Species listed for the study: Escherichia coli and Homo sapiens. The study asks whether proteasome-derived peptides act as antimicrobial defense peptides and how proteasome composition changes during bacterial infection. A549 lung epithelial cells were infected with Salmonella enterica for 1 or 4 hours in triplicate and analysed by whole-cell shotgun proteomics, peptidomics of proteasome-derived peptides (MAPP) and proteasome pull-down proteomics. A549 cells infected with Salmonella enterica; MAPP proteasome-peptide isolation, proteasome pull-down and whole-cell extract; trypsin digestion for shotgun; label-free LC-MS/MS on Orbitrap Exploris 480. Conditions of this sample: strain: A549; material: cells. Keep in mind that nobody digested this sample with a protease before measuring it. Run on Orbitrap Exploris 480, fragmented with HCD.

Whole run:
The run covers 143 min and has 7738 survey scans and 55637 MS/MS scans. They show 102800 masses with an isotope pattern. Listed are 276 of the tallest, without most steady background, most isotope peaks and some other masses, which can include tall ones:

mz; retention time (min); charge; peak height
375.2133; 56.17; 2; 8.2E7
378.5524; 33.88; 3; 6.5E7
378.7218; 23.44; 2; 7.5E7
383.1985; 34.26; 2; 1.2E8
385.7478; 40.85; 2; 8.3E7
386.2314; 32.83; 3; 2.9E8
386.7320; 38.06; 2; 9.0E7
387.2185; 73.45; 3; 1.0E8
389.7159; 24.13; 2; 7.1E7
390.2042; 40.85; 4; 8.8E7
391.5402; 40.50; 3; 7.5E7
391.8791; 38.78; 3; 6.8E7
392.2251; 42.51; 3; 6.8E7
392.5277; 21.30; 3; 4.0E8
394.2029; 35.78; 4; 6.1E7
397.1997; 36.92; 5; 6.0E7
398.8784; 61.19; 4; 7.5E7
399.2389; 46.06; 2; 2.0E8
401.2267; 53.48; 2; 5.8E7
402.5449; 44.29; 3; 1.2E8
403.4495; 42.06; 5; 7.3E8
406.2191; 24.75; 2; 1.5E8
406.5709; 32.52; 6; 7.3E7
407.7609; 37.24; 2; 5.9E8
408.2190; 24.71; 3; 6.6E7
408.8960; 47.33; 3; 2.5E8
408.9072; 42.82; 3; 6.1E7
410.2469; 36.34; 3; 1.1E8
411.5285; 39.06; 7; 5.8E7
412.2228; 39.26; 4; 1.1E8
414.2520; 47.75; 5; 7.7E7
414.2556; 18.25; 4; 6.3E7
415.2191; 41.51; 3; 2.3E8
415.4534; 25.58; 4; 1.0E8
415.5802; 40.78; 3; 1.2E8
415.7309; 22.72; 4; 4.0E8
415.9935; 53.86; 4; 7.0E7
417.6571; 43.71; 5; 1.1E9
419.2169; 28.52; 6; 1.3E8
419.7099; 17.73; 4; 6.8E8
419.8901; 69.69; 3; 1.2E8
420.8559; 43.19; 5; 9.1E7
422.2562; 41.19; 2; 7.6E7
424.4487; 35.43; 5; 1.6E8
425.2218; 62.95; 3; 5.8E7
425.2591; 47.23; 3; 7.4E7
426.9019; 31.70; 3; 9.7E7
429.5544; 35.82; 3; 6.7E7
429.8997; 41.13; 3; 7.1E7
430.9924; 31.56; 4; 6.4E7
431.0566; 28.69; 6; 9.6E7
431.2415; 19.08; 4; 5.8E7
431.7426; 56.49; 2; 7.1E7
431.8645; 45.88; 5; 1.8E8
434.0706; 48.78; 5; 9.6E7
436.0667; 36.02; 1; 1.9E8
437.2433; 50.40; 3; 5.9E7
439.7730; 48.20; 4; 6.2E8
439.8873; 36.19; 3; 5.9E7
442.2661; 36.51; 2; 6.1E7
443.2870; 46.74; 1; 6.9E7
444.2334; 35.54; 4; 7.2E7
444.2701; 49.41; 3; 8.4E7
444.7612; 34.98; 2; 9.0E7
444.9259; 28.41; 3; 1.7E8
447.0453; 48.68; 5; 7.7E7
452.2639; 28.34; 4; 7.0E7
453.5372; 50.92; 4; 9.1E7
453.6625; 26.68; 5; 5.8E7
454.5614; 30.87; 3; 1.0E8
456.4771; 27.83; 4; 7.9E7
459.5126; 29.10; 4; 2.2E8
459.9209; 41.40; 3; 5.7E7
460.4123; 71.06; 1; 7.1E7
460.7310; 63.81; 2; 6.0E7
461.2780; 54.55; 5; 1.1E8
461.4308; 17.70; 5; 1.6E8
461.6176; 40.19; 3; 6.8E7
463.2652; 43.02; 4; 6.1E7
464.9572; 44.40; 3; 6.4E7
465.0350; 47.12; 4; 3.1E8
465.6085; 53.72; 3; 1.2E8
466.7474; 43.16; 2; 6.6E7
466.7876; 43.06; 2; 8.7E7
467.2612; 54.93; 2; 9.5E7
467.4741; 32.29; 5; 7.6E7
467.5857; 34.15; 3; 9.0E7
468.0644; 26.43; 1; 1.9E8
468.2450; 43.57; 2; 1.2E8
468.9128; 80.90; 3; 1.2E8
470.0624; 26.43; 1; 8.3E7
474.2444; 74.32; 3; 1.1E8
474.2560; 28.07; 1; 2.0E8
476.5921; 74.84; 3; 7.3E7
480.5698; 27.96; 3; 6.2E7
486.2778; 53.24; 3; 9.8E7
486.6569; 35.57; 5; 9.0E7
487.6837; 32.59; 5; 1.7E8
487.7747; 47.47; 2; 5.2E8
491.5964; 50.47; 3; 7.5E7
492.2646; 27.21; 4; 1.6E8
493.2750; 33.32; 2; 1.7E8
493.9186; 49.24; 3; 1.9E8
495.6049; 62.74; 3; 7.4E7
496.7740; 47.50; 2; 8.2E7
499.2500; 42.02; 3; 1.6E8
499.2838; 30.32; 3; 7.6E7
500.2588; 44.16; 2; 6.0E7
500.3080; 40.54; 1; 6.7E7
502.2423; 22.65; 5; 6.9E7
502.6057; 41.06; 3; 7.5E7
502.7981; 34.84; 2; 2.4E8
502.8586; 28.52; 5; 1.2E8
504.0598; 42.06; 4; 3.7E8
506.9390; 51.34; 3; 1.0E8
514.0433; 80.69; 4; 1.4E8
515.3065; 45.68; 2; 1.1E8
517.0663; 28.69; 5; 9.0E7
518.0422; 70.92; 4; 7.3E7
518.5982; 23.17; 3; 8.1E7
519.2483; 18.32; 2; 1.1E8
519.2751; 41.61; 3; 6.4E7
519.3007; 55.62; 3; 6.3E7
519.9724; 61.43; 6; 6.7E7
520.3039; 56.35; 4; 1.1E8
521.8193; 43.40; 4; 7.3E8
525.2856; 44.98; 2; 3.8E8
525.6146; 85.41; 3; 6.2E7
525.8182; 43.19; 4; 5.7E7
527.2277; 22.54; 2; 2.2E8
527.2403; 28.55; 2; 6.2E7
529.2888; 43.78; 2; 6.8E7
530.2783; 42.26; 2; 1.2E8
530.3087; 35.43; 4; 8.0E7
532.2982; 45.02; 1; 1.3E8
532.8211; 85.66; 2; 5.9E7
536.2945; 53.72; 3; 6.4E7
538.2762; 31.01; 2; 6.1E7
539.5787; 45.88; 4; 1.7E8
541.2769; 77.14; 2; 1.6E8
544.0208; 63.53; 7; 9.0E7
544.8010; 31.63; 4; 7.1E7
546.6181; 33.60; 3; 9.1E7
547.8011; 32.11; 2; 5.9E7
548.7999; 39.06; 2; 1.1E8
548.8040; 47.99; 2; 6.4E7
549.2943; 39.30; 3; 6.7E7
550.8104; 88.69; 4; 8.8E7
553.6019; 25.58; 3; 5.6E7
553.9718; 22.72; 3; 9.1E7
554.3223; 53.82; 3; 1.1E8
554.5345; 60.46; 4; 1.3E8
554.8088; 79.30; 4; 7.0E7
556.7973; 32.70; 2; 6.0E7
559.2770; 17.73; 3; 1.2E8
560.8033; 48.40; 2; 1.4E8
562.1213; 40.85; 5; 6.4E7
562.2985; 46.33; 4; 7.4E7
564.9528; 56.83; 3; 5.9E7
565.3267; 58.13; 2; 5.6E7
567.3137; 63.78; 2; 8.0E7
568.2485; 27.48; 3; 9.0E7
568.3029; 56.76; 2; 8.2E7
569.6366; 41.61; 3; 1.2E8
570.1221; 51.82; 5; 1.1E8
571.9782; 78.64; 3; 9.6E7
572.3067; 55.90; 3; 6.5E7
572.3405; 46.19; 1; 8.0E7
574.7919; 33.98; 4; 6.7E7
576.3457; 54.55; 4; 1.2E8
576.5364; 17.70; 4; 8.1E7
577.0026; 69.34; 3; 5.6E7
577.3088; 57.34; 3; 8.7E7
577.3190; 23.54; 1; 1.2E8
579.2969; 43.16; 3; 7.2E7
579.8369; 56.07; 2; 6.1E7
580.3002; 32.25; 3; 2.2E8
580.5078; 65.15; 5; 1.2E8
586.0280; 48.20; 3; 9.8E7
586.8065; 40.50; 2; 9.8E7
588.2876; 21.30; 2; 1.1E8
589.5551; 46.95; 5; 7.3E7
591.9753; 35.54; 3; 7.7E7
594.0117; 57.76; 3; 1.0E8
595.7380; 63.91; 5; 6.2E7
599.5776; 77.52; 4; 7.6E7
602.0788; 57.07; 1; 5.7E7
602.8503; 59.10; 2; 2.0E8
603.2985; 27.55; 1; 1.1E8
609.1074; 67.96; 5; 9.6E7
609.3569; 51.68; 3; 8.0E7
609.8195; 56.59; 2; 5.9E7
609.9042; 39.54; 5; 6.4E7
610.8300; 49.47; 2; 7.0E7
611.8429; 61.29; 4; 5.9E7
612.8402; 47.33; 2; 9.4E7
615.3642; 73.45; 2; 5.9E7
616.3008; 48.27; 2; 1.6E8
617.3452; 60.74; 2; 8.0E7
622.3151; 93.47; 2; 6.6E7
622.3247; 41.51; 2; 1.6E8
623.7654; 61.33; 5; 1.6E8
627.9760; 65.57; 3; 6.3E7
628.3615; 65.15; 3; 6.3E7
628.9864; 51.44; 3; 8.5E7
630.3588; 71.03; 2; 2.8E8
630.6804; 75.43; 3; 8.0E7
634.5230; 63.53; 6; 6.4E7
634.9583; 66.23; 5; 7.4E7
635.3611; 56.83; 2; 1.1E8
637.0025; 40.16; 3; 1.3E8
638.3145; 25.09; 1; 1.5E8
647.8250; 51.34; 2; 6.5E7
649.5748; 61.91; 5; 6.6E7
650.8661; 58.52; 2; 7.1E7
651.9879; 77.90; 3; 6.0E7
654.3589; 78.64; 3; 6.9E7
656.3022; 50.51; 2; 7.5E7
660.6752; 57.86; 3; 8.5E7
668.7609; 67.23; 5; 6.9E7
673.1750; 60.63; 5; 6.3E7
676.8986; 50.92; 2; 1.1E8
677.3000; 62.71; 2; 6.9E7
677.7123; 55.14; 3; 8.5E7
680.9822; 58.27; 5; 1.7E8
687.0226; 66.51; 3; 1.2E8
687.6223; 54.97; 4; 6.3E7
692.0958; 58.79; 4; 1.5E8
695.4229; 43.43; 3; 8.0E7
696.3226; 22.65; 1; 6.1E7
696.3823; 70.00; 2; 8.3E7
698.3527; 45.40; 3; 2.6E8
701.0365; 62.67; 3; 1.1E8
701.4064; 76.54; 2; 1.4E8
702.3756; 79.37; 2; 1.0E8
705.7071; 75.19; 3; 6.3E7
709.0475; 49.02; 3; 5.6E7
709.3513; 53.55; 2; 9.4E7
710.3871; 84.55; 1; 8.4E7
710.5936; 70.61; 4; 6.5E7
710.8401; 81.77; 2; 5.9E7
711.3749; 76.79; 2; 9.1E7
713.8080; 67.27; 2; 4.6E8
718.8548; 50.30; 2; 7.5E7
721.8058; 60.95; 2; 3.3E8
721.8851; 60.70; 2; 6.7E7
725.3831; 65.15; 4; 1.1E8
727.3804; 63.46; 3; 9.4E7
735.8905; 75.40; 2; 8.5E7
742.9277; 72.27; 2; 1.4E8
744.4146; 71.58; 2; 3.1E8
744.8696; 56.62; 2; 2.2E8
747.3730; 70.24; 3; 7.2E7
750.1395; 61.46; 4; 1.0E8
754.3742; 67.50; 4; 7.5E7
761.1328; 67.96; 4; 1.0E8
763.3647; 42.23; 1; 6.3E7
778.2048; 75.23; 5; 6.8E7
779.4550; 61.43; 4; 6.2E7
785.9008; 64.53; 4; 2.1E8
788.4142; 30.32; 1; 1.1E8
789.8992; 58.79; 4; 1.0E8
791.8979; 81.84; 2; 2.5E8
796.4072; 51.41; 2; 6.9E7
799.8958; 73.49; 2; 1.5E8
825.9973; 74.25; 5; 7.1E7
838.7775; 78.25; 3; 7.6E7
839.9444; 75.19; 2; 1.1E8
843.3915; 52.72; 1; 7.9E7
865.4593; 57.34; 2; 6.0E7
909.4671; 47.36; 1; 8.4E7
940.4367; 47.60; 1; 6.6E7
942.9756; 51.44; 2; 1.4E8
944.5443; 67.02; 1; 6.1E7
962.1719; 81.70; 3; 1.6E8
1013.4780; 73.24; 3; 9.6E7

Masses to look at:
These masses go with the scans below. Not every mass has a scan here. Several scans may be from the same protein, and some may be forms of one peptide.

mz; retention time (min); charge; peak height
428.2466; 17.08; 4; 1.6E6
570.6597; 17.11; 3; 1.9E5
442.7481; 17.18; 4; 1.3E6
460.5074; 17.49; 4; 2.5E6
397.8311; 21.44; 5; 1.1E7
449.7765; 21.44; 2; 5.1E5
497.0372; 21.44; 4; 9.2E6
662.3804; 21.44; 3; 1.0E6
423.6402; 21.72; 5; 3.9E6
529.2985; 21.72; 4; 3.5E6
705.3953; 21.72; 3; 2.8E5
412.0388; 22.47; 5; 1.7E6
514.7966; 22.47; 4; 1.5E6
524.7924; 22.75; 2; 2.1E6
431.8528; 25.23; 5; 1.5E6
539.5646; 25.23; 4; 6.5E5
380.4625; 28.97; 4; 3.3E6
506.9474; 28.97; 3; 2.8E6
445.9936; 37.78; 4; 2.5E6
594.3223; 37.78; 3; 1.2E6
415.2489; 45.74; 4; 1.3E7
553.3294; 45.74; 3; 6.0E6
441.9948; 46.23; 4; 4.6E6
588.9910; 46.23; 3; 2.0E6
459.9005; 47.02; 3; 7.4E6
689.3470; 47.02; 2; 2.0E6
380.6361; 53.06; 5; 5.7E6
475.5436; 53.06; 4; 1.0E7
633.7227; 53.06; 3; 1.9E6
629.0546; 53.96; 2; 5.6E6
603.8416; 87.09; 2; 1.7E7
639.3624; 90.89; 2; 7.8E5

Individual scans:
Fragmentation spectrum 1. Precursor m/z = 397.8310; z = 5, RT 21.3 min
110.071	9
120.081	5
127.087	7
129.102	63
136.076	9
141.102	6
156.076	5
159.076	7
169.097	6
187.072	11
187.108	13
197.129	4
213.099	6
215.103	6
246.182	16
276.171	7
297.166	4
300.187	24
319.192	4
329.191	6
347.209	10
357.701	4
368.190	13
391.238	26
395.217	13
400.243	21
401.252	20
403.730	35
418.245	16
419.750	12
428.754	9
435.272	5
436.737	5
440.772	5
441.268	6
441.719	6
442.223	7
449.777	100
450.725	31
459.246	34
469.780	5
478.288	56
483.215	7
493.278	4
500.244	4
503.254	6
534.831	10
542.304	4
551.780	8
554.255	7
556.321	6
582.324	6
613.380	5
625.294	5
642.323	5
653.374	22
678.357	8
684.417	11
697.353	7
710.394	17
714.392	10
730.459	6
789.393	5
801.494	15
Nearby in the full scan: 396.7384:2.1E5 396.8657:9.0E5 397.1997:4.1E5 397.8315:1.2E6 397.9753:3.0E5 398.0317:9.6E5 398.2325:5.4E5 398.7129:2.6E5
Top hit: KFAAKGEGQLGPAERAKKV
Confidence: confident, 99%
Source protein: Elongation factor 2 (EEF2, P13639)
Ion assignments: {"F immonium": 120.08, "int PA-CO": 141.10, "int GE-CO": 159.08, "int PA": 169.10, "int GE": 187.07, "y2+": 246.18, "b2+": 276.17, "y8+++": 300.19, "y9+++": 319.19, "b3+": 347.21, "b7-H2O++": 357.70, "b8++": 395.22, "y7++": 401.25, "b4+": 418.25, "y8-H2O++": 440.77, "y8-NH3++": 441.27, "y8++": 449.78, "b9++": 459.25, "y9-NH3++": 469.78, "y9++": 478.29, "y10++": 534.83, "int PAERAK": 653.37, "b7-H2O+": 714.39, "y6+": 730.46, "y7+": 801.49}

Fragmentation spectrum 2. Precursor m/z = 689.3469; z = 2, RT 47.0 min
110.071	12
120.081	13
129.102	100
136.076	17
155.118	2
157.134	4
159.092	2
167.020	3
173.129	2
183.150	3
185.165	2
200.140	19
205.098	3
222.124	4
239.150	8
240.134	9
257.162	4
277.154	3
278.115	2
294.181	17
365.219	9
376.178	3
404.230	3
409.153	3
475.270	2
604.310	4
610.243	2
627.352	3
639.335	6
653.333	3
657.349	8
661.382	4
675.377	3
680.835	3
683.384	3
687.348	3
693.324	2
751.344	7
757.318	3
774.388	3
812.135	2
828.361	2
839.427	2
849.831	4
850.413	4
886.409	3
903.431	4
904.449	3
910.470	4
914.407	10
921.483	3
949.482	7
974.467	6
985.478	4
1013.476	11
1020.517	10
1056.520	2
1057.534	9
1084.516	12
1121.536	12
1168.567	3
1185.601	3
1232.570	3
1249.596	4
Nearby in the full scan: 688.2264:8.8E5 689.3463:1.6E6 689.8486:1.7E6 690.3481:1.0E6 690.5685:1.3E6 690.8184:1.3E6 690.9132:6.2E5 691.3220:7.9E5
Top hit: KQFAEM(+15.99)YVAKF
Confidence: confident, 99%
Source protein: Elongation factor 2 (EEF2, P13639)
Ion assignments: {"F immonium": 120.08, "Y immonium": 136.08, "int AK": 200.14, "b2-H2O+": 239.15, "b2-NH3+": 240.13, "b2+": 257.16, "y2-NH3+": 277.15, "y2+": 294.18, "y3+": 365.22, "b6++": 376.18, "b3+": 404.23, "b4+": 475.27, "b5+": 604.31, "y5+": 627.35, "parent-CH4SO++": 657.35, "parent-NH3++": 680.84, "b6-CH4SO+": 687.35, "b6+": 751.34, "y6+": 774.39, "y7-CH4SO+": 839.43, "b7-CH4SO+": 850.41, "y7-NH3+": 886.41, "y7+": 903.43, "y8-CH4SO+": 910.47, "b7+": 914.41, "b8-CH4SO+": 949.48, "y8+": 974.47, "a8+": 985.48, "b8+": 1013.48, "b9-CH4SO+": 1020.52, "a9+": 1056.52, "y9-CH4SO+": 1057.53, "b9+": 1084.52, "y9+": 1121.54, "y10-CH4SO+": 1185.60, "y10-NH3+": 1232.57, "y10+": 1249.60}

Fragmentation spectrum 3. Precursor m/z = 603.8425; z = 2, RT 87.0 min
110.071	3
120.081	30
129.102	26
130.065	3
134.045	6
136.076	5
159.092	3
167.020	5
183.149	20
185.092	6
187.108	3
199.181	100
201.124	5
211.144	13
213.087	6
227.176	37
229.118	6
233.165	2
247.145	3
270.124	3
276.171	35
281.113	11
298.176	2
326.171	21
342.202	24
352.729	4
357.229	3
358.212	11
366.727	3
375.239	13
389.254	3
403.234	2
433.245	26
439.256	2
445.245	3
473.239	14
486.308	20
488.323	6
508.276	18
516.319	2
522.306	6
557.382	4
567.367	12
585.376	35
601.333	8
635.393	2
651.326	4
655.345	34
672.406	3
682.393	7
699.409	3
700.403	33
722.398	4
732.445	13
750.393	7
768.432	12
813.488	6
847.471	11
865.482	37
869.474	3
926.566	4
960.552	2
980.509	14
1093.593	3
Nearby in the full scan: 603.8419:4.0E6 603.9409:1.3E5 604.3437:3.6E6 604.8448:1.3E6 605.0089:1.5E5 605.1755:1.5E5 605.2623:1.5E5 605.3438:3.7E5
Top hit: ILDPIFKVFD
Confidence: confident, 99%
Source protein: Elongation factor 2 (EEF2, P13639)
Ion assignments: {"F immonium": 120.08, "y1+": 134.05, "int PI-CO": 183.15, "int DP-CO": 185.09, "a2+": 199.18, "int LD-CO": 201.12, "int PI": 211.14, "int DP": 213.09, "b2+": 227.18, "int LD": 229.12, "int VF": 247.15, "int FK": 276.17, "y2+": 281.11, "int LDP": 326.17, "b3+": 342.20, "int PIF": 358.21, "int FKV": 375.24, "int IFK": 389.25, "y7++": 433.25, "b4+": 439.26, "int DPIF": 473.24, "int PIFK": 486.31, "int IFKV": 488.32, "y4+": 508.28, "int FKVF": 522.31, "int PIFKV": 585.38, "y5+": 655.35, "b6+": 699.41, "int PIFKVF": 732.45, "y6+": 768.43, "y7-H2O+": 847.47, "y7+": 865.48, "b8+": 926.57, "y8+": 980.51, "y9+": 1093.59}

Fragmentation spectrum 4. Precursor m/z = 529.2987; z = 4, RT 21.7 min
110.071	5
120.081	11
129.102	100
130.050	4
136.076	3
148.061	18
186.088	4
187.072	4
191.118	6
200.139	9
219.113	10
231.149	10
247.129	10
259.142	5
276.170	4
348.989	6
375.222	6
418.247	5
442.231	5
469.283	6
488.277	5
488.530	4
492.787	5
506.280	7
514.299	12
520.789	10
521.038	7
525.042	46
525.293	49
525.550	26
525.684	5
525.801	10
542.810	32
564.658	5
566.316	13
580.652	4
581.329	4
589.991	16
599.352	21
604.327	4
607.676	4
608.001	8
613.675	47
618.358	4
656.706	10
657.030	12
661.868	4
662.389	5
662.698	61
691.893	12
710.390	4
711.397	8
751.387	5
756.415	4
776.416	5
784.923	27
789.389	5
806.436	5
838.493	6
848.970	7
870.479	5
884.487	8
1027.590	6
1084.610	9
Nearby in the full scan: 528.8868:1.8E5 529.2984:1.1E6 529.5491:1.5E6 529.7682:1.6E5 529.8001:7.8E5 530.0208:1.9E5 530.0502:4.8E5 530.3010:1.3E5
Against scan 1, this peptide measures about 129.05 Da heavier. Shared peaks include scan 1's b2+ and b4+. Moved by the same mass, divided by the ion's charge: that scan's y2+ to 375.22 (y3+ here), y8++ to 514.30 (y9++ here), y9++ to 542.81 (y10++ here), y10++ to 599.35 (y11++ here).
Top hit: KFAAKGEGQLGPAERAKKVE
Confidence: confident, 99%
Source protein: Elongation factor 2 (EEF2, P13639)
Ion assignments: {"F immonium": 120.08, "y1-H2O+": 130.05, "y1+": 148.06, "int GQ": 186.09, "int GE": 187.07, "int FA-CO": 191.12, "int AK": 200.14, "int FA": 219.11, "y2+": 247.13, "b2-NH3+": 259.14, "b2+": 276.17, "y3+": 375.22, "b4+": 418.25, "y9++": 514.30, "parent-NH3++++": 525.04, "parent-NH3++++ isotope": 525.29, "y10++": 542.81, "y16+++": 566.32, "b17+++": 580.65, "y17+++": 589.99, "y11++": 599.35, "y18+++": 613.68, "y19+++": 662.70, "y13++": 691.89, "y14++": 756.42, "y15-NH3++": 776.42, "y15++": 784.92, "b16++": 806.44, "y16++": 848.97, "b17++": 870.48, "y17++": 884.49, "y9+": 1027.59, "y10+": 1084.61}

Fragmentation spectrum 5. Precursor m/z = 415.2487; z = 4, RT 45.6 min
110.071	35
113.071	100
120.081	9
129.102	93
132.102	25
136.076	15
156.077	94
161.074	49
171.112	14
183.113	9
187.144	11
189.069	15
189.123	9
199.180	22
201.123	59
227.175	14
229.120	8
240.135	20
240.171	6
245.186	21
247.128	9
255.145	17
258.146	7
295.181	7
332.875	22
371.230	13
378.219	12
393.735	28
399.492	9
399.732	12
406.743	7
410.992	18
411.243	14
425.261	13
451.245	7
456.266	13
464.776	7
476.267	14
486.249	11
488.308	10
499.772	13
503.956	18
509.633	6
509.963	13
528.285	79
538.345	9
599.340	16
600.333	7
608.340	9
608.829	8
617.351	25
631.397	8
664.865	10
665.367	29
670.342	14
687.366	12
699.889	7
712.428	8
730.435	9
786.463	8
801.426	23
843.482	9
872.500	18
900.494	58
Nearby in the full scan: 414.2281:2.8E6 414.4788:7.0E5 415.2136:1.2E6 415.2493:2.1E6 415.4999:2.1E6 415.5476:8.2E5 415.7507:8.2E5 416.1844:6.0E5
Top hit: KKEETAKLIEKLDI
Confidence: confident, 99%
Source protein: Elongation factor 2 (EEF2, P13639)
Ion assignments: {"b2++": 129.10, "y1+": 132.10, "y2-H2O+": 229.12, "b2-NH3+": 240.17, "y2+": 247.13, "b4++": 258.15, "int IEK": 371.23, "parent-NH3++++": 410.99, "parent-NH3++++ isotope": 411.24, "b8-NH3++": 456.27, "b8++": 464.78, "y4+": 488.31, "b13+++": 509.63, "y5-H2O+": 599.34, "y5+": 617.35, "b6-NH3+": 670.34, "b6+": 687.37, "y6-H2O+": 712.43, "y6+": 730.44}

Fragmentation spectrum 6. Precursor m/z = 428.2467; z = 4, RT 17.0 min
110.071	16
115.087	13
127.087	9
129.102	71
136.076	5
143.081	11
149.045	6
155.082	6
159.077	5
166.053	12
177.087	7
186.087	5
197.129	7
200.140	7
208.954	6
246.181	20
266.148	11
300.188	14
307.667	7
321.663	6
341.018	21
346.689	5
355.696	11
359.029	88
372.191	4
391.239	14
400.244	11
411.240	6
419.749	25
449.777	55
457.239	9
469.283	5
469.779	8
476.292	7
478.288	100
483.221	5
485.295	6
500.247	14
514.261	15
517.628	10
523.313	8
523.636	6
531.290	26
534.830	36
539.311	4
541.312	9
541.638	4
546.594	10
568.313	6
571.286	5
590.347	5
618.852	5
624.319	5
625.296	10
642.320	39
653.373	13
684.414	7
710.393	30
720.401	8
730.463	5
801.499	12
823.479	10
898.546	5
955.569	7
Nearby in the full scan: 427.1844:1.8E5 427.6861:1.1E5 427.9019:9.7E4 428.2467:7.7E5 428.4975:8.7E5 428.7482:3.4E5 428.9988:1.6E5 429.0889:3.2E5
Compared with scan 1, this peptide measures about 275.16 Da lighter. Recurring here: that scan's y2+, y6+, y7+, y8++, y8+++, y9++ and y10++. Shifted by that mass, divided by the ion's charge: that scan's b4+ to 143.08 (b2+ here), b9++ to 321.66 (b7++ here).
Top hit: AAKGEGQLGPAERAKKV
Confidence: confident, 99%
Source protein: Elongation factor 2 (EEF2, P13639)
Ion assignments: {"a2+": 115.09, "b3-H2O++": 127.09, "b2+": 143.08, "int GP": 155.08, "int GQ": 186.09, "int AK": 200.14, "y2+": 246.18, "y8+++": 300.19, "b7++": 321.66, "y8++": 449.78, "b5+": 457.24, "y9-H2O++": 469.28, "y9-NH3++": 469.78, "y9++": 478.29, "b6+": 514.26, "y10++": 534.83, "y11-NH3++": 590.35, "y12-NH3++": 618.85, "b7-NH3+": 625.30, "b7+": 642.32, "int PAERAK": 653.37, "y14++": 720.40, "y6+": 730.46, "y7+": 801.50, "y8+": 898.55, "y9+": 955.57}

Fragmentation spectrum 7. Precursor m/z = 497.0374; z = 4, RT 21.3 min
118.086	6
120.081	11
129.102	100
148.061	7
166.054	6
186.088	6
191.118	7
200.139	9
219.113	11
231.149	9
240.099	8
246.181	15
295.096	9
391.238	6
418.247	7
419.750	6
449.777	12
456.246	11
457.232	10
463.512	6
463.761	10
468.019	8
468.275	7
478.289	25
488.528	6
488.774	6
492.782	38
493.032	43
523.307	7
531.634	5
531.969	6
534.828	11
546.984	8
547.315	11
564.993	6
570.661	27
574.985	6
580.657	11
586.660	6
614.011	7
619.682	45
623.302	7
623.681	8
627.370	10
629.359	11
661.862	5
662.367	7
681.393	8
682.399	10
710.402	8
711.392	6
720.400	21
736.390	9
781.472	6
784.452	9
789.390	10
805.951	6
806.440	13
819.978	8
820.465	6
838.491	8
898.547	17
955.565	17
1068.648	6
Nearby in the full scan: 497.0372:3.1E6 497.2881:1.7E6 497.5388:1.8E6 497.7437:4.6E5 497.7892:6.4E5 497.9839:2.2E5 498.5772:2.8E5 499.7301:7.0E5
Same neutral mass as scan 1, at another charge and at about the same time. Shared peaks include that scan's b4+, y2+, y8++, y9++ and y10++.
Top hit: KFAAKGEGQLGPAERAKKV
Confidence: confident, 99%
Source protein: Elongation factor 2 (EEF2, P13639)
Ion assignments: {"y1+": 118.09, "F immonium": 120.08, "int GQ": 186.09, "int FA-CO": 191.12, "int AK": 200.14, "int FA": 219.11, "y2+": 246.18, "b4+": 418.25, "y8++": 449.78, "y9++": 478.29, "parent-NH3++++": 492.78, "parent-NH3++++ isotope": 493.03, "y15+++": 523.31, "y10++": 534.83, "y16+++": 546.98, "y16+++ isotope": 547.32, "y17+++": 570.66, "b17+++": 580.66, "y18+++": 619.68, "y12++": 627.37, "y14-H2O++": 711.39, "y14++": 720.40, "y15++": 784.45, "b16++": 806.44, "y16++": 819.98, "y8+": 898.55, "y9+": 955.57, "y10+": 1068.65}

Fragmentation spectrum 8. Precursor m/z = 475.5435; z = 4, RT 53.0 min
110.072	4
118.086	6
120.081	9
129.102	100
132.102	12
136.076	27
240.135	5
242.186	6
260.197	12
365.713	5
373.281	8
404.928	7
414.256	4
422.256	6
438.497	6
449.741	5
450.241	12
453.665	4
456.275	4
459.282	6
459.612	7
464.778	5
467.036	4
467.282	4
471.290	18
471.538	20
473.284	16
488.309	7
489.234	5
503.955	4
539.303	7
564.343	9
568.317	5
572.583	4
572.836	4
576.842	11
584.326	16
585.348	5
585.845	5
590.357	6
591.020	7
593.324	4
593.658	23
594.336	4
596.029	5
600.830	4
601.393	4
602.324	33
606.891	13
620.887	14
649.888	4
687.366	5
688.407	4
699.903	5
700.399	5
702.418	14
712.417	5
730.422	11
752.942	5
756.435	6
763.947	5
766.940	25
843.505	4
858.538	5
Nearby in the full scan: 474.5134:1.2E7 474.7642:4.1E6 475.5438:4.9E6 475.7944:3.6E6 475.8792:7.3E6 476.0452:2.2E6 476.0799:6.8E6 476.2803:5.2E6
Compared with scan 5, this peptide measures about 241.18 Da heavier. Recurring here: scan 5's b2++, b6+, b8++ and y1+. Shifted by that mass: that scan's y2+ to 488.31 (y4+ here), y5+ to 858.54 (y7+ here).
Top hit: KKEETAKLIEKLDIKL
Confidence: confident, 99%
Source protein: Elongation factor 2 (EEF2, P13639)
Ion assignments: {"b2++": 129.10, "y1+": 132.10, "y2-H2O+": 242.19, "y2+": 260.20, "y3+": 373.28, "b8++": 464.78, "b12+++": 471.29, "y4+": 488.31, "b10-H2O++": 576.84, "b10++": 585.85, "y15+++": 591.02, "y5+": 601.39, "b11++": 649.89, "b6+": 687.37, "b13++": 763.95, "y7+": 858.54}
Likely also present: AQRLKFRLNLYELKEGRQI, charge 5, m/z 475.88; its peaks: y4+ 473.28, y5+ 602.32, y6+ 730.42, y7+ 843.51

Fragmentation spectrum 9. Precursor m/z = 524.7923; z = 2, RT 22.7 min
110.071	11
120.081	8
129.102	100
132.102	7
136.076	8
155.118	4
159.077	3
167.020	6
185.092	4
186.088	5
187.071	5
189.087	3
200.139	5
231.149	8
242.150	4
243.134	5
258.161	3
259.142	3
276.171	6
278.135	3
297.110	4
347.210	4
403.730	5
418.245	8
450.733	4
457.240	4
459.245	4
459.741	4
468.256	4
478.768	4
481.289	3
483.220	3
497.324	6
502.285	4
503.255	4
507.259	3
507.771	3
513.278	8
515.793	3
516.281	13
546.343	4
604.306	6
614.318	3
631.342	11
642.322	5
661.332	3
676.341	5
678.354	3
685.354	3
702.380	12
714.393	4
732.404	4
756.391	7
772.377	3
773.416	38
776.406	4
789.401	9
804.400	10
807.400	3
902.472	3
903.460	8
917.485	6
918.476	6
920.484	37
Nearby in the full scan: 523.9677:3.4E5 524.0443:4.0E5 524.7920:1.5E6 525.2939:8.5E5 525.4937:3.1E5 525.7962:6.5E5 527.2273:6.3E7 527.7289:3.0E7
Against scan 1, the neutral mass is about 936.55 Da lighter. Shared peaks include scan 1's b2+, b3+, b4+ and b9++.
Top hit: KFAAKGEGQL
Confidence: confident, 99%
Source protein: Elongation factor 2 (EEF2, P13639)
Ion assignments: {"F immonium": 120.08, "y1+": 132.10, "int GE-CO": 159.08, "int GQ": 186.09, "int GE": 187.07, "int AK": 200.14, "y2-H2O+": 242.15, "y2-NH3+": 243.13, "b2-H2O+": 258.16, "b2-NH3+": 259.14, "b2+": 276.17, "b3+": 347.21, "b4+": 418.25, "b9-NH3++": 450.73, "b9++": 459.25, "parent-H2O++": 515.79, "parent-NH3++": 516.28, "b5+": 546.34, "y6-NH3+": 614.32, "y6+": 631.34, "y7-NH3+": 685.35, "y7+": 702.38, "b7-H2O+": 714.39, "b7+": 732.40, "y8-NH3+": 756.39, "y8+": 773.42, "y9-H2O+": 902.47, "y9-NH3+": 903.46, "b9+": 917.49, "y9+": 920.48}

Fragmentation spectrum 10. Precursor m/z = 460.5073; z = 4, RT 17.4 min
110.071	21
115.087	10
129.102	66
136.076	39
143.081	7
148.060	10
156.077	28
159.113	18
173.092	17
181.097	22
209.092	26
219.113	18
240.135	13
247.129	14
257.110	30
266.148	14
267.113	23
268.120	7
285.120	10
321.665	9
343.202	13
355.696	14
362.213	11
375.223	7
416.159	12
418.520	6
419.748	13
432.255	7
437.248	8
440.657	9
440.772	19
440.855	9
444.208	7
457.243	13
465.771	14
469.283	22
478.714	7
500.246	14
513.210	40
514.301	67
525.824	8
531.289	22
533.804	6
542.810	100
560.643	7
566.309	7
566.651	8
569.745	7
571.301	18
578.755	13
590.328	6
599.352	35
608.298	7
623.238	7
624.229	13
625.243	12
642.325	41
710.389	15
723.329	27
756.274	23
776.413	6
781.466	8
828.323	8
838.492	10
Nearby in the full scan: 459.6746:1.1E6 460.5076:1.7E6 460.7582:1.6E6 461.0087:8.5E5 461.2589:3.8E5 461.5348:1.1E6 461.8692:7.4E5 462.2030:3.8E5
Compared with scan 6, this peptide measures about 129.04 Da heavier. Recurring here: that scan's b2+, b5+, b7+ and b7++. Moved by the same mass, divided by the ion's charge: scan 6's y2+ to 375.22 (y3+ here), y8++ to 514.30 (y9++ here), y8+++ to 343.20 (y9+++ here), y9++ to 542.81 (y10++ here), y10++ to 599.35 (y11++ here).
Top hit: AAKGEGQLGPAERAKKVE
Confidence: confident, 99%
Source protein: Elongation factor 2 (EEF2, P13639)
Ion assignments: {"a2+": 115.09, "b2+": 143.08, "y1+": 148.06, "y2+": 247.13, "b7++": 321.67, "y9+++": 343.20, "y10+++": 362.21, "y3+": 375.22, "b5+": 457.24, "y8++": 465.77, "y9++": 514.30, "y10-H2O++": 533.80, "y10++": 542.81, "y16+++": 566.31, "y11++": 599.35, "b7+": 642.33, "y15-NH3++": 776.41}

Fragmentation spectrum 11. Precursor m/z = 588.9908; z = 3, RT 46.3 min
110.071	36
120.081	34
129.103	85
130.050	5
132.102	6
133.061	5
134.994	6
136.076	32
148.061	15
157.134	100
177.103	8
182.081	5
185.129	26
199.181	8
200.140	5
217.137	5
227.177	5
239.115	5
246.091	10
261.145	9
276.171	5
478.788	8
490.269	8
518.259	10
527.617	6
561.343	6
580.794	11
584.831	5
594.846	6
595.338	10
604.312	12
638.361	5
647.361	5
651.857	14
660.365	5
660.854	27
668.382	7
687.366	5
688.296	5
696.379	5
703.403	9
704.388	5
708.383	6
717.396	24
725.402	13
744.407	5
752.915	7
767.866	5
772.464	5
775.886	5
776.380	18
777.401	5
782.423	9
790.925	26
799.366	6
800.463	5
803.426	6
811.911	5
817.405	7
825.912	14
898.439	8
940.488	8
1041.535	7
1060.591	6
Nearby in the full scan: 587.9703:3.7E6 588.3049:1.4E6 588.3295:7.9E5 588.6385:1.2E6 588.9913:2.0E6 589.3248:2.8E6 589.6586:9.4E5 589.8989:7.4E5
Top hit: AIMNFKKEETAKLIE
Confidence: confident, 99%
Source protein: Elongation factor 2 (EEF2, P13639)
Ion assignments: {"F immonium": 120.08, "y1-H2O+": 130.05, "y1+": 148.06, "a2+": 157.13, "b2+": 185.13, "y2+": 261.15, "y13+++": 527.62, "y10++": 594.85, "y11++": 668.38, "b6-H2O+": 687.37, "b12++": 696.38, "y12++": 725.40, "b13-NH3++": 744.41, "b13++": 752.92, "y13++": 790.93, "y9+": 1060.59}

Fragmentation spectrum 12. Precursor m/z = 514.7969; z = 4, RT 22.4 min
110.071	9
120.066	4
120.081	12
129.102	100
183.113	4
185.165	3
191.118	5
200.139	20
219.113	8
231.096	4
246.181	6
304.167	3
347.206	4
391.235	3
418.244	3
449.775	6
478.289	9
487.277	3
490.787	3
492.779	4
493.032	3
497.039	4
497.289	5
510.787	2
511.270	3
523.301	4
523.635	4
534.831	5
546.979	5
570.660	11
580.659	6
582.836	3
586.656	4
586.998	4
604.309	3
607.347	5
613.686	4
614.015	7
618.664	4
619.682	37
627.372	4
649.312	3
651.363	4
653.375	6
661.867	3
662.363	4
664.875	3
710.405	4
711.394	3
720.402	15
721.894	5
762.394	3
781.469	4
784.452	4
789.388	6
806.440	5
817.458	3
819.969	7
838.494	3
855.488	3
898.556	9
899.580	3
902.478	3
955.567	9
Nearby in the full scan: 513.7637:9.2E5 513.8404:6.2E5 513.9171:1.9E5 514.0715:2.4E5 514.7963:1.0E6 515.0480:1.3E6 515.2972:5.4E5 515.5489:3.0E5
Relative to scan 7, this peptide measures about 71.04 Da heavier. Shared peaks include scan 7's y12++, y14++, y15++, y15+++, y16++, y16+++, y17+++ and y18+++.
Top hit: AKFAAKGEGQLGPAERAKKV
Confidence: confident, 99%
Source protein: Elongation factor 2 (EEF2, P13639)
Ion assignments: {"F immonium": 120.08, "b2-NH3+": 183.11, "int FA-CO": 191.12, "b2+": 200.14, "int FA": 219.11, "y2+": 246.18, "b3+": 347.21, "b4+": 418.24, "y8++": 449.78, "y9++": 478.29, "y19++++": 497.04, "y19++++ isotope": 497.29, "y15+++": 523.30, "y15+++ isotope": 523.64, "y10++": 534.83, "y16+++": 546.98, "y17+++": 570.66, "y18+++": 619.68, "y12++": 627.37, "int PAERAK": 653.38, "y14-H2O++": 711.39, "y14++": 720.40, "y15++": 784.45, "b16++": 806.44, "y16++": 819.97, "y17++": 855.49, "y8+": 898.56, "y9+": 955.57}

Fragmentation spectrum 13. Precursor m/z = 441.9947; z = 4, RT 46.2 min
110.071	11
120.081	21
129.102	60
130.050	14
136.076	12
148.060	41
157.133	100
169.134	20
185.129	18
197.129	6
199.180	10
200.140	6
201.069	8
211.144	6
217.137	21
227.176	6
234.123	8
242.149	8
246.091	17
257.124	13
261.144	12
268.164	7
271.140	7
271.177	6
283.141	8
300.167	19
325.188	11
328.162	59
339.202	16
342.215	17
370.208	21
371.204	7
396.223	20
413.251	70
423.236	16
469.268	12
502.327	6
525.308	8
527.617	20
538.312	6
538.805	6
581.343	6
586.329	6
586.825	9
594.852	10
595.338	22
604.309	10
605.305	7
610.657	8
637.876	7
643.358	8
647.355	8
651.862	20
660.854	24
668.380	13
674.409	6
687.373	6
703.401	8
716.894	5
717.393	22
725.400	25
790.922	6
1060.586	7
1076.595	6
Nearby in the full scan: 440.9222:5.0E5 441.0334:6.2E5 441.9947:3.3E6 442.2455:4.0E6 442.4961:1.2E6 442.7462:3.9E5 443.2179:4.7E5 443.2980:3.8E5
The same neutral mass as scan 11, in a different charge state and at about the same time. Shared peaks include that scan's b2+, y1+, y2+, y9+, y11++, y12++, y13++ and y13+++.
Top hit: AIMNFKKEETAKLIE
Confidence: confident, 99%
Source protein: Elongation factor 2 (EEF2, P13639)
Ion assignments: {"F immonium": 120.08, "y1-H2O+": 130.05, "y1+": 148.06, "a2+": 157.13, "b2+": 185.13, "y2+": 261.14, "y4+": 502.33, "y13+++": 527.62, "y10-NH3++": 586.33, "y11++": 668.38, "y6+": 674.41, "y12-NH3++": 716.89, "y12++": 725.40, "y13++": 790.92, "y9+": 1060.59}

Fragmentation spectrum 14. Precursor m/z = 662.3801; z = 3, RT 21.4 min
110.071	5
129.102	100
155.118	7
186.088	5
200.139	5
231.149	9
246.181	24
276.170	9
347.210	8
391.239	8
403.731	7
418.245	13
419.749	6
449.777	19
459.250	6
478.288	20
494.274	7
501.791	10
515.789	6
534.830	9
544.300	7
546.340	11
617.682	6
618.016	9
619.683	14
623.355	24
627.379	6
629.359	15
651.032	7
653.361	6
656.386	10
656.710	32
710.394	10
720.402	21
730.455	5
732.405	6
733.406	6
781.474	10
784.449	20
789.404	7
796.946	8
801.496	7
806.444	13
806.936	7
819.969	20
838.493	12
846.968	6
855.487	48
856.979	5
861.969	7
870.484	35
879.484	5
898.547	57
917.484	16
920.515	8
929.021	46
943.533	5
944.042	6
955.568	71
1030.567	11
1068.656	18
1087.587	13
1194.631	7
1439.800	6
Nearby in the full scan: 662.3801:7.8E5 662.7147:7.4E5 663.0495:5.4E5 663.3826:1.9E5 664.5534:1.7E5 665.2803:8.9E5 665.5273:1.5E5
Same neutral mass as scan 1, at another charge and at about the same time. The peaks in common include scan 1's b4+, b9++, y2+, y6+, y7+, y8++, y9++ and y10++.
Top hit: KFAAKGEGQLGPAERAKKV
Confidence: confident, 99%
Source protein: Elongation factor 2 (EEF2, P13639)
Ion assignments: {"int GQ": 186.09, "int AK": 200.14, "y2+": 246.18, "b2+": 276.17, "b3+": 347.21, "b4+": 418.25, "y8++": 449.78, "b9++": 459.25, "y9++": 478.29, "b10++": 515.79, "y10++": 534.83, "b11++": 544.30, "b5+": 546.34, "y18+++": 619.68, "parent-NH3+++": 656.71, "y14++": 720.40, "y6+": 730.46, "b7+": 732.41, "y15++": 784.45, "y7+": 801.50, "y16++": 819.97, "y17-NH3++": 846.97, "y17++": 855.49, "b17-NH3++": 861.97, "b17++": 870.48, "y8+": 898.55, "b9+": 917.48, "y18-NH3++": 920.52, "y18++": 929.02, "y9+": 955.57, "b10+": 1030.57, "y10+": 1068.66, "b11+": 1087.59, "y14+": 1439.80}

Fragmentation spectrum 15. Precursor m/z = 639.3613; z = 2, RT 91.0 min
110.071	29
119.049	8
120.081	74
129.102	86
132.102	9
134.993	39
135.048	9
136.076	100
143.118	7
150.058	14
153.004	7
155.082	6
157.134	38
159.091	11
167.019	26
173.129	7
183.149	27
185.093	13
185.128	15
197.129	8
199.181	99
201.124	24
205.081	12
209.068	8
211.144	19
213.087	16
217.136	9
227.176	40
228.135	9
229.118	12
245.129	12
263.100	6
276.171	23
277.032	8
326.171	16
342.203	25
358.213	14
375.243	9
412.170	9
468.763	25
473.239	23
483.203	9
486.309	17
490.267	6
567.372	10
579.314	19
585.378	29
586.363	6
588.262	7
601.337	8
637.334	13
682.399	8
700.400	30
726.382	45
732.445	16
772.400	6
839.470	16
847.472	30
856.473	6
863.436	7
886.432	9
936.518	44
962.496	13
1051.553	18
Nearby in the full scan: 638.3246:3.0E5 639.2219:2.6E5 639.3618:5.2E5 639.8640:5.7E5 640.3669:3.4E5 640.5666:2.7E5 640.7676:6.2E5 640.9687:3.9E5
Against scan 3, the neutral mass is about 71.04 Da heavier. The peaks in common include that scan's b2+ and b3+. Moved by the same mass: that scan's y1+ to 205.08 (y2+ here), y4+ to 579.31 (y5+ here), y5+ to 726.38 (y6+ here), y6+ to 839.47 (y7+ here), y7+ to 936.52 (y8+ here).
Top hit: ILDPIFKVFDA
Confidence: confident, 99%
Source protein: Elongation factor 2 (EEF2, P13639)
Ion assignments: {"F immonium": 120.08, "a2+": 199.18, "y2+": 205.08, "b2+": 227.18, "int LDP": 326.17, "b3+": 342.20, "int PIF": 358.21, "y8++": 468.76, "int DPIF": 473.24, "int PIFK": 486.31, "int KVFD": 490.27, "y5+": 579.31, "int PIFKV": 585.38, "y6+": 726.38, "int PIFKVF": 732.45, "y7+": 839.47, "y8+": 936.52, "y9+": 1051.55}

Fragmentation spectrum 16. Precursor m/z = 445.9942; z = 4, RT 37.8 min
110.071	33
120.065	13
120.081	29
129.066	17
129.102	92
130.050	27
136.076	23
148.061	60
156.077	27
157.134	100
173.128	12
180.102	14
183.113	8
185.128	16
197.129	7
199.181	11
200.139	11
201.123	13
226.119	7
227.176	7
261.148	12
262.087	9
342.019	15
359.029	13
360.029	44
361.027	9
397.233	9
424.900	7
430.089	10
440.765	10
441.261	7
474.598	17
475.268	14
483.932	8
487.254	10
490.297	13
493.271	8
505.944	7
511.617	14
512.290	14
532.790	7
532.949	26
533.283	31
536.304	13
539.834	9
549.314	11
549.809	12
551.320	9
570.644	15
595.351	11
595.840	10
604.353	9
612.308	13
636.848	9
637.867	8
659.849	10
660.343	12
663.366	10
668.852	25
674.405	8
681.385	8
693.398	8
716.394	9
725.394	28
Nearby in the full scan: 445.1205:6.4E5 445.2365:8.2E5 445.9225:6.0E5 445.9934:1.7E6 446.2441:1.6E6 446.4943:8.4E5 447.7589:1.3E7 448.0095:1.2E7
Compared with scan 11, the neutral mass is about 16.00 Da heavier. The peaks in common include that scan's b2+, y1+, y2+ and y12++. Shifted by that mass, divided by the ion's charge: that scan's y13+++ to 532.95.
Top hit: AIM(+15.99)NFKKEETAKLIE
Confidence: probable, 90%
Source protein: Elongation factor 2 (EEF2, P13639)
Ion assignments: {"F immonium": 120.08, "y1-H2O+": 130.05, "y1+": 148.06, "a2+": 157.13, "b2+": 185.13, "y2+": 261.15, "y12+++": 483.93, "y13+++": 532.95, "y13+++ isotope": 533.28, "y14+++": 570.64, "y6+": 674.41, "y12-H2O++": 716.39, "y12++": 725.39}

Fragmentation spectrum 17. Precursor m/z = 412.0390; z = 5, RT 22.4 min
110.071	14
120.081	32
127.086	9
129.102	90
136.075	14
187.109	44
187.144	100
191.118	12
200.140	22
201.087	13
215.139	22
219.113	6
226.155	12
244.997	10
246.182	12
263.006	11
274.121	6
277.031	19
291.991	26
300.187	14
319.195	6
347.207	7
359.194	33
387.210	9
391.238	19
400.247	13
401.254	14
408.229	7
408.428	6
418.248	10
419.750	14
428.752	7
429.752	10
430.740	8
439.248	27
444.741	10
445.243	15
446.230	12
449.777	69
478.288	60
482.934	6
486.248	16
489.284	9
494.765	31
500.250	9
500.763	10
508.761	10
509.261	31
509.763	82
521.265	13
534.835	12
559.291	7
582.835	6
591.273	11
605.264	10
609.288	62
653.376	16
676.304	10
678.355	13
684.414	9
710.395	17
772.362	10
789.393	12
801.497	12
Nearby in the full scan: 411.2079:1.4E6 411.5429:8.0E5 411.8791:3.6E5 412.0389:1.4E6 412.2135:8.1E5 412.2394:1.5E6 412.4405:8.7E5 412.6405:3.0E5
The same neutral mass as scan 12, in a different charge state and at about the same time. Recurring here: scan 12's b2+, b3+, b4+, y2+, y8++, y9++ and y10++.
Top hit: AKFAAKGEGQLGPAERAKKV
Confidence: confident, 99%
Source protein: Elongation factor 2 (EEF2, P13639)
Ion assignments: {"F immonium": 120.08, "b2+": 200.14, "y2+": 246.18, "y8+++": 300.19, "y9+++": 319.20, "b3+": 347.21, "y7++": 401.25, "b4+": 418.25, "b9++": 430.74, "y8++": 449.78, "y9++": 478.29, "b10-NH3++": 486.25, "b5+": 489.28, "b10++": 494.77, "y10++": 534.84, "int PAERAK": 653.38, "y7+": 801.50}

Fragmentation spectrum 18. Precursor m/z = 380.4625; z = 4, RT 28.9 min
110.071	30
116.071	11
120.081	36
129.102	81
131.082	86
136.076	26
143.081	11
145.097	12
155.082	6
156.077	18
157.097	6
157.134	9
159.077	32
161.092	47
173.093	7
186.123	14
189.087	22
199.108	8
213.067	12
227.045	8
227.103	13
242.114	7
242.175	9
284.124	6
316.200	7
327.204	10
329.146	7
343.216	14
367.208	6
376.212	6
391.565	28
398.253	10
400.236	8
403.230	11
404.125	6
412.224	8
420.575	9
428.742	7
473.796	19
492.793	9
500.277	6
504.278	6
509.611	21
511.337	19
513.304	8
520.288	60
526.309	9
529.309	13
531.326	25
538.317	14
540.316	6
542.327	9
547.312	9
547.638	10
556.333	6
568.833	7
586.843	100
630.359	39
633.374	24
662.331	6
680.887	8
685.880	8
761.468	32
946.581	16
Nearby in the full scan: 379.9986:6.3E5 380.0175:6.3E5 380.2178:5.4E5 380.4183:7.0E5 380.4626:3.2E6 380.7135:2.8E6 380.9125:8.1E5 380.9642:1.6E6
Top hit: SATSPEGKKLPRTF
Confidence: confident, 99%
Source protein: Elongation factor 2 (EEF2, P13639)
Ion assignments: {"F immonium": 120.08, "a2+": 131.08, "int AT-CO": 145.10, "int AT-H2O": 155.08, "b2+": 159.08, "int TS-CO": 161.09, "int AT": 173.09, "int GK": 186.12, "int TS": 189.09, "int PE-CO": 199.11, "int PE": 227.10, "b3-H2O+": 242.11, "int PEG": 284.12, "y8+++": 316.20, "b4-H2O+": 329.15, "y10+++": 391.57, "y11+++": 420.58, "y8++": 473.80, "b10++": 500.28, "y4+": 520.29, "y9-H2O++": 529.31, "y9++": 538.32, "int PEGKK": 540.32, "y10++": 586.84, "y11++": 630.36, "y5+": 633.37, "y12++": 680.89, "y6+": 761.47, "y8+": 946.58}

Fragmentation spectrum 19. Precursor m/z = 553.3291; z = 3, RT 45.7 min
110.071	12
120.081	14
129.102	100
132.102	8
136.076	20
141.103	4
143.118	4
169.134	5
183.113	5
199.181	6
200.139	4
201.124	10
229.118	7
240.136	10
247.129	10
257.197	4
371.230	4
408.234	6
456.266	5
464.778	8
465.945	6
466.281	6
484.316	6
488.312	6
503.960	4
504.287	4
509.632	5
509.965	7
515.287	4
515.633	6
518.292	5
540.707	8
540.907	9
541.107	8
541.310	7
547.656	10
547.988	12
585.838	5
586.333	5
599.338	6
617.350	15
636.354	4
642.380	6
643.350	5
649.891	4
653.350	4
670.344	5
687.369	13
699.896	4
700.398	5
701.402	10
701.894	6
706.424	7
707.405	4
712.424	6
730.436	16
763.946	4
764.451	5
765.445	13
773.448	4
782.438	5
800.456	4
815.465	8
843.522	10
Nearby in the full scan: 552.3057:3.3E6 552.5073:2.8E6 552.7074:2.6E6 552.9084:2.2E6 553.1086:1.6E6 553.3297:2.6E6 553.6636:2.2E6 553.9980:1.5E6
The same neutral mass as scan 5, in a different charge state and at about the same time. Shared peaks include that scan's b2++, b6+, b8++, y1+, y2+, y4+, y5+ and y6+.
Top hit: KKEETAKLIEKLDI
Confidence: confident, 99%
Source protein: Elongation factor 2 (EEF2, P13639)
Ion assignments: {"b2++": 129.10, "y1+": 132.10, "int AK": 200.14, "y2-H2O+": 229.12, "y2+": 247.13, "b2+": 257.20, "int IEK": 371.23, "b7++": 408.23, "b8-NH3++": 456.27, "b8++": 464.78, "int KLIE": 484.32, "y4+": 488.31, "b4+": 515.29, "parent-NH3+++": 547.66, "parent-NH3+++ isotope": 547.99, "b10++": 585.84, "y5-H2O+": 599.34, "y5+": 617.35, "b11++": 649.89, "b6-NH3+": 670.34, "b6+": 687.37, "y12++": 701.40, "b12++": 706.42, "y6-H2O+": 712.42, "y6+": 730.44, "b13++": 763.95, "b13++ isotope": 764.45, "y13++": 765.45, "b7+": 815.47, "y7+": 843.52}

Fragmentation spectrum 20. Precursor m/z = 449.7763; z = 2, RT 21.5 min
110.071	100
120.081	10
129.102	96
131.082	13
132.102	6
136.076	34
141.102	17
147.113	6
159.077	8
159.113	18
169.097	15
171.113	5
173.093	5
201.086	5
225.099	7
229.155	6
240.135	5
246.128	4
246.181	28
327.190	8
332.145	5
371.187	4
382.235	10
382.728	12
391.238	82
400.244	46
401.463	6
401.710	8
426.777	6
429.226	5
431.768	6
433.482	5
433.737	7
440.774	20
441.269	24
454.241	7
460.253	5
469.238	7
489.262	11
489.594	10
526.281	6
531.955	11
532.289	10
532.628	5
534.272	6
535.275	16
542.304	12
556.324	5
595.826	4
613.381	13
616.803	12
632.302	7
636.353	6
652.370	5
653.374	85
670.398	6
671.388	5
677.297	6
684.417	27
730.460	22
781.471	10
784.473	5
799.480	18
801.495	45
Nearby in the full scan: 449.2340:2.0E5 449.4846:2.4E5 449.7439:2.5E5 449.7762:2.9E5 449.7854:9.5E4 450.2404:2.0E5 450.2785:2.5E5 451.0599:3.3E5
Compared with scan 6, the neutral mass is about 811.42 Da lighter. Recurring here: that scan's y2+, y6+ and y7+.
Top hit: PAERAKKV
Confidence: confident, 99%
Source protein: Elongation factor 2 (EEF2, P13639)
Ion assignments: {"a2+": 141.10, "b2+": 169.10, "y2-NH3+": 229.16, "y2+": 246.18, "b6++": 327.19, "b7-H2O++": 382.24, "b7-NH3++": 382.73, "b7++": 391.24, "parent-H2O++": 440.77, "parent-NH3++": 441.27, "b4+": 454.24, "b6-NH3+": 636.35, "b6+": 653.37, "y6+": 730.46, "b7+": 781.47, "y7-NH3+": 784.47, "y7+": 801.50}

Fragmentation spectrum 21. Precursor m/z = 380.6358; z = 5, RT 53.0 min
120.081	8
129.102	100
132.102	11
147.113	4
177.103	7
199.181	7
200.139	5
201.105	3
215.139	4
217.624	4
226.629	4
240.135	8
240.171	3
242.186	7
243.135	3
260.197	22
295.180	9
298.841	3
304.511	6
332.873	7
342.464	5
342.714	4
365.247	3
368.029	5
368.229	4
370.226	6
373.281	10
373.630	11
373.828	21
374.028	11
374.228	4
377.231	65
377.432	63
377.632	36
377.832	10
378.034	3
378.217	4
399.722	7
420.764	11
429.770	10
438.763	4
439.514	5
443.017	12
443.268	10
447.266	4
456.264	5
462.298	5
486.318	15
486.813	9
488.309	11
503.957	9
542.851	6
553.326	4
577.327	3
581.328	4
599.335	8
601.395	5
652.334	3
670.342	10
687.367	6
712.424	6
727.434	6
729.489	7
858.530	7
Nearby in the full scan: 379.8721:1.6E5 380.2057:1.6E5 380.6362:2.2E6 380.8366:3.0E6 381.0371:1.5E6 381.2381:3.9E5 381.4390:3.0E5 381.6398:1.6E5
The same neutral mass as scan 8, at another charge and at about the same time. The peaks in common include scan 8's b2++, b6+, y1+, y2+, y3+, y4+, y5+ and y7+.
Top hit: KKEETAKLIEKLDIKL
Confidence: confident, 99%
Source protein: Elongation factor 2 (EEF2, P13639)
Ion assignments: {"b2++": 129.10, "y1+": 132.10, "int AK": 200.14, "int IE-CO": 215.14, "b2-NH3+": 240.17, "y2-H2O+": 242.19, "int IE": 243.14, "y2+": 260.20, "y6++": 365.25, "b3-H2O+": 368.23, "y3+": 373.28, "parent-NH3^5": 377.23, "parent-NH3^5 isotope": 377.43, "parent-NH3^5 2nd isotope": 377.63, "parent-NH3^5 3rd isotope": 377.83, "b7-NH3++": 399.72, "y7-H2O++": 420.76, "y7++": 429.77, "b8-NH3++": 456.26, "y12+++": 462.30, "y4+": 488.31, "y9++": 542.85, "b10-NH3++": 577.33, "y5+": 601.40, "b6-NH3+": 670.34, "b6+": 687.37, "y6+": 729.49, "y7+": 858.53}

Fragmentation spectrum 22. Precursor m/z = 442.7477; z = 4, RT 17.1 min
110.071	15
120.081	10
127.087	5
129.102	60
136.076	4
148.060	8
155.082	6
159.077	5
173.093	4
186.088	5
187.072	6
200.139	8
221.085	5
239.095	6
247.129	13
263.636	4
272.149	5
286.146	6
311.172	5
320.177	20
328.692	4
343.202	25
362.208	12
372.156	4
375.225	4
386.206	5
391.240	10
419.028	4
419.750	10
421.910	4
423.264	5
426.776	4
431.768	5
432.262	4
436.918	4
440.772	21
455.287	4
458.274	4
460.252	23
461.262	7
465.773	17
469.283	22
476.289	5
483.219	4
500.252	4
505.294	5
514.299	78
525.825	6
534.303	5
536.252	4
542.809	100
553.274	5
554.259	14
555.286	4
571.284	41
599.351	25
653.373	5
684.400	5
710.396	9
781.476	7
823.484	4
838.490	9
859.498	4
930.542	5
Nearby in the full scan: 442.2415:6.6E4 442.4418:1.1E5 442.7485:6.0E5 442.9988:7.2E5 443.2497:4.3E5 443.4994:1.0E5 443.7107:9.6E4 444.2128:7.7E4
Compared with scan 10, the neutral mass is about 71.04 Da lighter. Shared peaks include that scan's y2+, y3+, y8++, y9++, y9+++, y10++, y10+++ and y11++. Moved by the same mass, divided by the ion's charge: that scan's b5+ to 386.21 (b4+ here), b7+ to 571.28 (b6+ here), b7++ to 286.15 (b6++ here).
Top hit: AKGEGQLGPAERAKKVE
Confidence: confident, 98%
Source protein: Elongation factor 2 (EEF2, P13639)
Ion assignments: {"b3-H2O++": 120.08, "int GP-CO": 127.09, "y1+": 148.06, "int GP": 155.08, "int GE-CO": 159.08, "int GQ": 186.09, "int GE": 187.07, "b2+": 200.14, "y2+": 247.13, "b6++": 286.15, "y9+++": 343.20, "y10+++": 362.21, "y3+": 375.23, "b4+": 386.21, "y8++": 465.77, "y9-H2O++": 505.29, "y9++": 514.30, "y10++": 542.81, "b6-H2O+": 553.27, "b6-NH3+": 554.26, "b6+": 571.28, "y11++": 599.35, "int PAERAK": 653.37, "y7+": 859.50, "y8+": 930.54}

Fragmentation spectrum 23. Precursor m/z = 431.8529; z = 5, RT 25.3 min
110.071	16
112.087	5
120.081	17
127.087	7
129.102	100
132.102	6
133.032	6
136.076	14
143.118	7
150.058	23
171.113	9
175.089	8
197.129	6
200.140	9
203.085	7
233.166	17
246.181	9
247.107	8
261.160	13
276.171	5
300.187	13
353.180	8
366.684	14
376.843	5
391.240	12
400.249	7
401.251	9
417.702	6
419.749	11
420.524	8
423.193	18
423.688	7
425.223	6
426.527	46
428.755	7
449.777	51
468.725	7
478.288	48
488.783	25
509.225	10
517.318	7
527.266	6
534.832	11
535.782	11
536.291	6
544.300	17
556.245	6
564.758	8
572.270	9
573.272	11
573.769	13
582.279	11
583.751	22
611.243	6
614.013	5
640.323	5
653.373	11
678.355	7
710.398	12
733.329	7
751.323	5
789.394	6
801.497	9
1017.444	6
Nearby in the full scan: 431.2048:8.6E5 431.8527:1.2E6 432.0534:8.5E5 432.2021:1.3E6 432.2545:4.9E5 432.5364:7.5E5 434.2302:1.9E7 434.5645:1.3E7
Against scan 17, this peptide measures about 99.07 Da heavier. Shared peaks include scan 17's y2+, y7+, y7++, y8++, y8+++, y9++ and y10++. Moved by the same mass, divided by the ion's charge: that scan's b4+ to 517.32 (b5+ here), b10++ to 544.30 (b11++ here).
Top hit: VAKFAAKGEGQLGPAERAKKV
Confidence: probable, 90%
Source protein: Elongation factor 2 (EEF2, P13639)
Ion assignments: {"R-NH3 immonium": 112.09, "F immonium": 120.08, "a2+": 143.12, "b2+": 171.11, "y2+": 246.18, "y8+++": 300.19, "y7++": 401.25, "y8++": 449.78, "y9++": 478.29, "b5+": 517.32, "y10++": 534.83, "b11-NH3++": 535.78, "b11++": 544.30, "int PAERAK": 653.37, "y7+": 801.50}

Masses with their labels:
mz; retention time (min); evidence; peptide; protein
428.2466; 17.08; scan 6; AAKGEGQLGPAERAKKV; EEF2
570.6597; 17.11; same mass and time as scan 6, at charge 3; AAKGEGQLGPAERAKKV; EEF2
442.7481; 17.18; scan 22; AKGEGQLGPAERAKKVE; EEF2
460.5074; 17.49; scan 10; AAKGEGQLGPAERAKKVE; EEF2
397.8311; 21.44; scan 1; KFAAKGEGQLGPAERAKKV; EEF2
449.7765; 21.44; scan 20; PAERAKKV; EEF2
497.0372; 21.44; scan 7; KFAAKGEGQLGPAERAKKV; EEF2
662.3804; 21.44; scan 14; KFAAKGEGQLGPAERAKKV; EEF2
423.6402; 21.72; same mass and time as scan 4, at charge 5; KFAAKGEGQLGPAERAKKVE; EEF2
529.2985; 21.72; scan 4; KFAAKGEGQLGPAERAKKVE; EEF2
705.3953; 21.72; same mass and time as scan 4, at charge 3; KFAAKGEGQLGPAERAKKVE; EEF2
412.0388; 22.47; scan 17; AKFAAKGEGQLGPAERAKKV; EEF2
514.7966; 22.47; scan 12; AKFAAKGEGQLGPAERAKKV; EEF2
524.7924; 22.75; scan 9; KFAAKGEGQL; EEF2
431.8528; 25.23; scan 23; VAKFAAKGEGQLGPAERAKKV; EEF2
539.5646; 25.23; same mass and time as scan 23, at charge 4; VAKFAAKGEGQLGPAERAKKV; EEF2
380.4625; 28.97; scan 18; SATSPEGKKLPRTF; EEF2
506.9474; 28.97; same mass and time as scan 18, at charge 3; SATSPEGKKLPRTF; EEF2
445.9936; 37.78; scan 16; AIM(+15.99)NFKKEETAKLIE; EEF2
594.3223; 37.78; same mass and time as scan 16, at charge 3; AIM(+15.99)NFKKEETAKLIE; EEF2
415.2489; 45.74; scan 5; KKEETAKLIEKLDI; EEF2
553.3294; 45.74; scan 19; KKEETAKLIEKLDI; EEF2
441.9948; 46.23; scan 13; AIMNFKKEETAKLIE; EEF2
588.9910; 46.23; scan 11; AIMNFKKEETAKLIE; EEF2
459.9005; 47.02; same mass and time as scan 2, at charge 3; KQFAEM(+15.99)YVAKF; EEF2
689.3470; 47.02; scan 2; KQFAEM(+15.99)YVAKF; EEF2
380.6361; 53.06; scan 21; KKEETAKLIEKLDIKL; EEF2
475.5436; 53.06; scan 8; KKEETAKLIEKLDIKL; EEF2
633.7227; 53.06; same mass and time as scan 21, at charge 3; KKEETAKLIEKLDIKL; EEF2
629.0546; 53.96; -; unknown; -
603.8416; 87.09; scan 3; ILDPIFKVFD; EEF2
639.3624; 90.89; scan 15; ILDPIFKVFDA; EEF2

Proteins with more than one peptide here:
- Scans 1, 2, 3, 4, 5, 6, 7, 8, 9, 10, 11, 12, 13, 14, 15, 16, 17, 18, 19, 20, 21, 22 and 23: 16 peptides of Elongation factor 2 (EEF2, P13639). These scans cover residues 226-254, 276-289 and 293-323 of its 858 residues.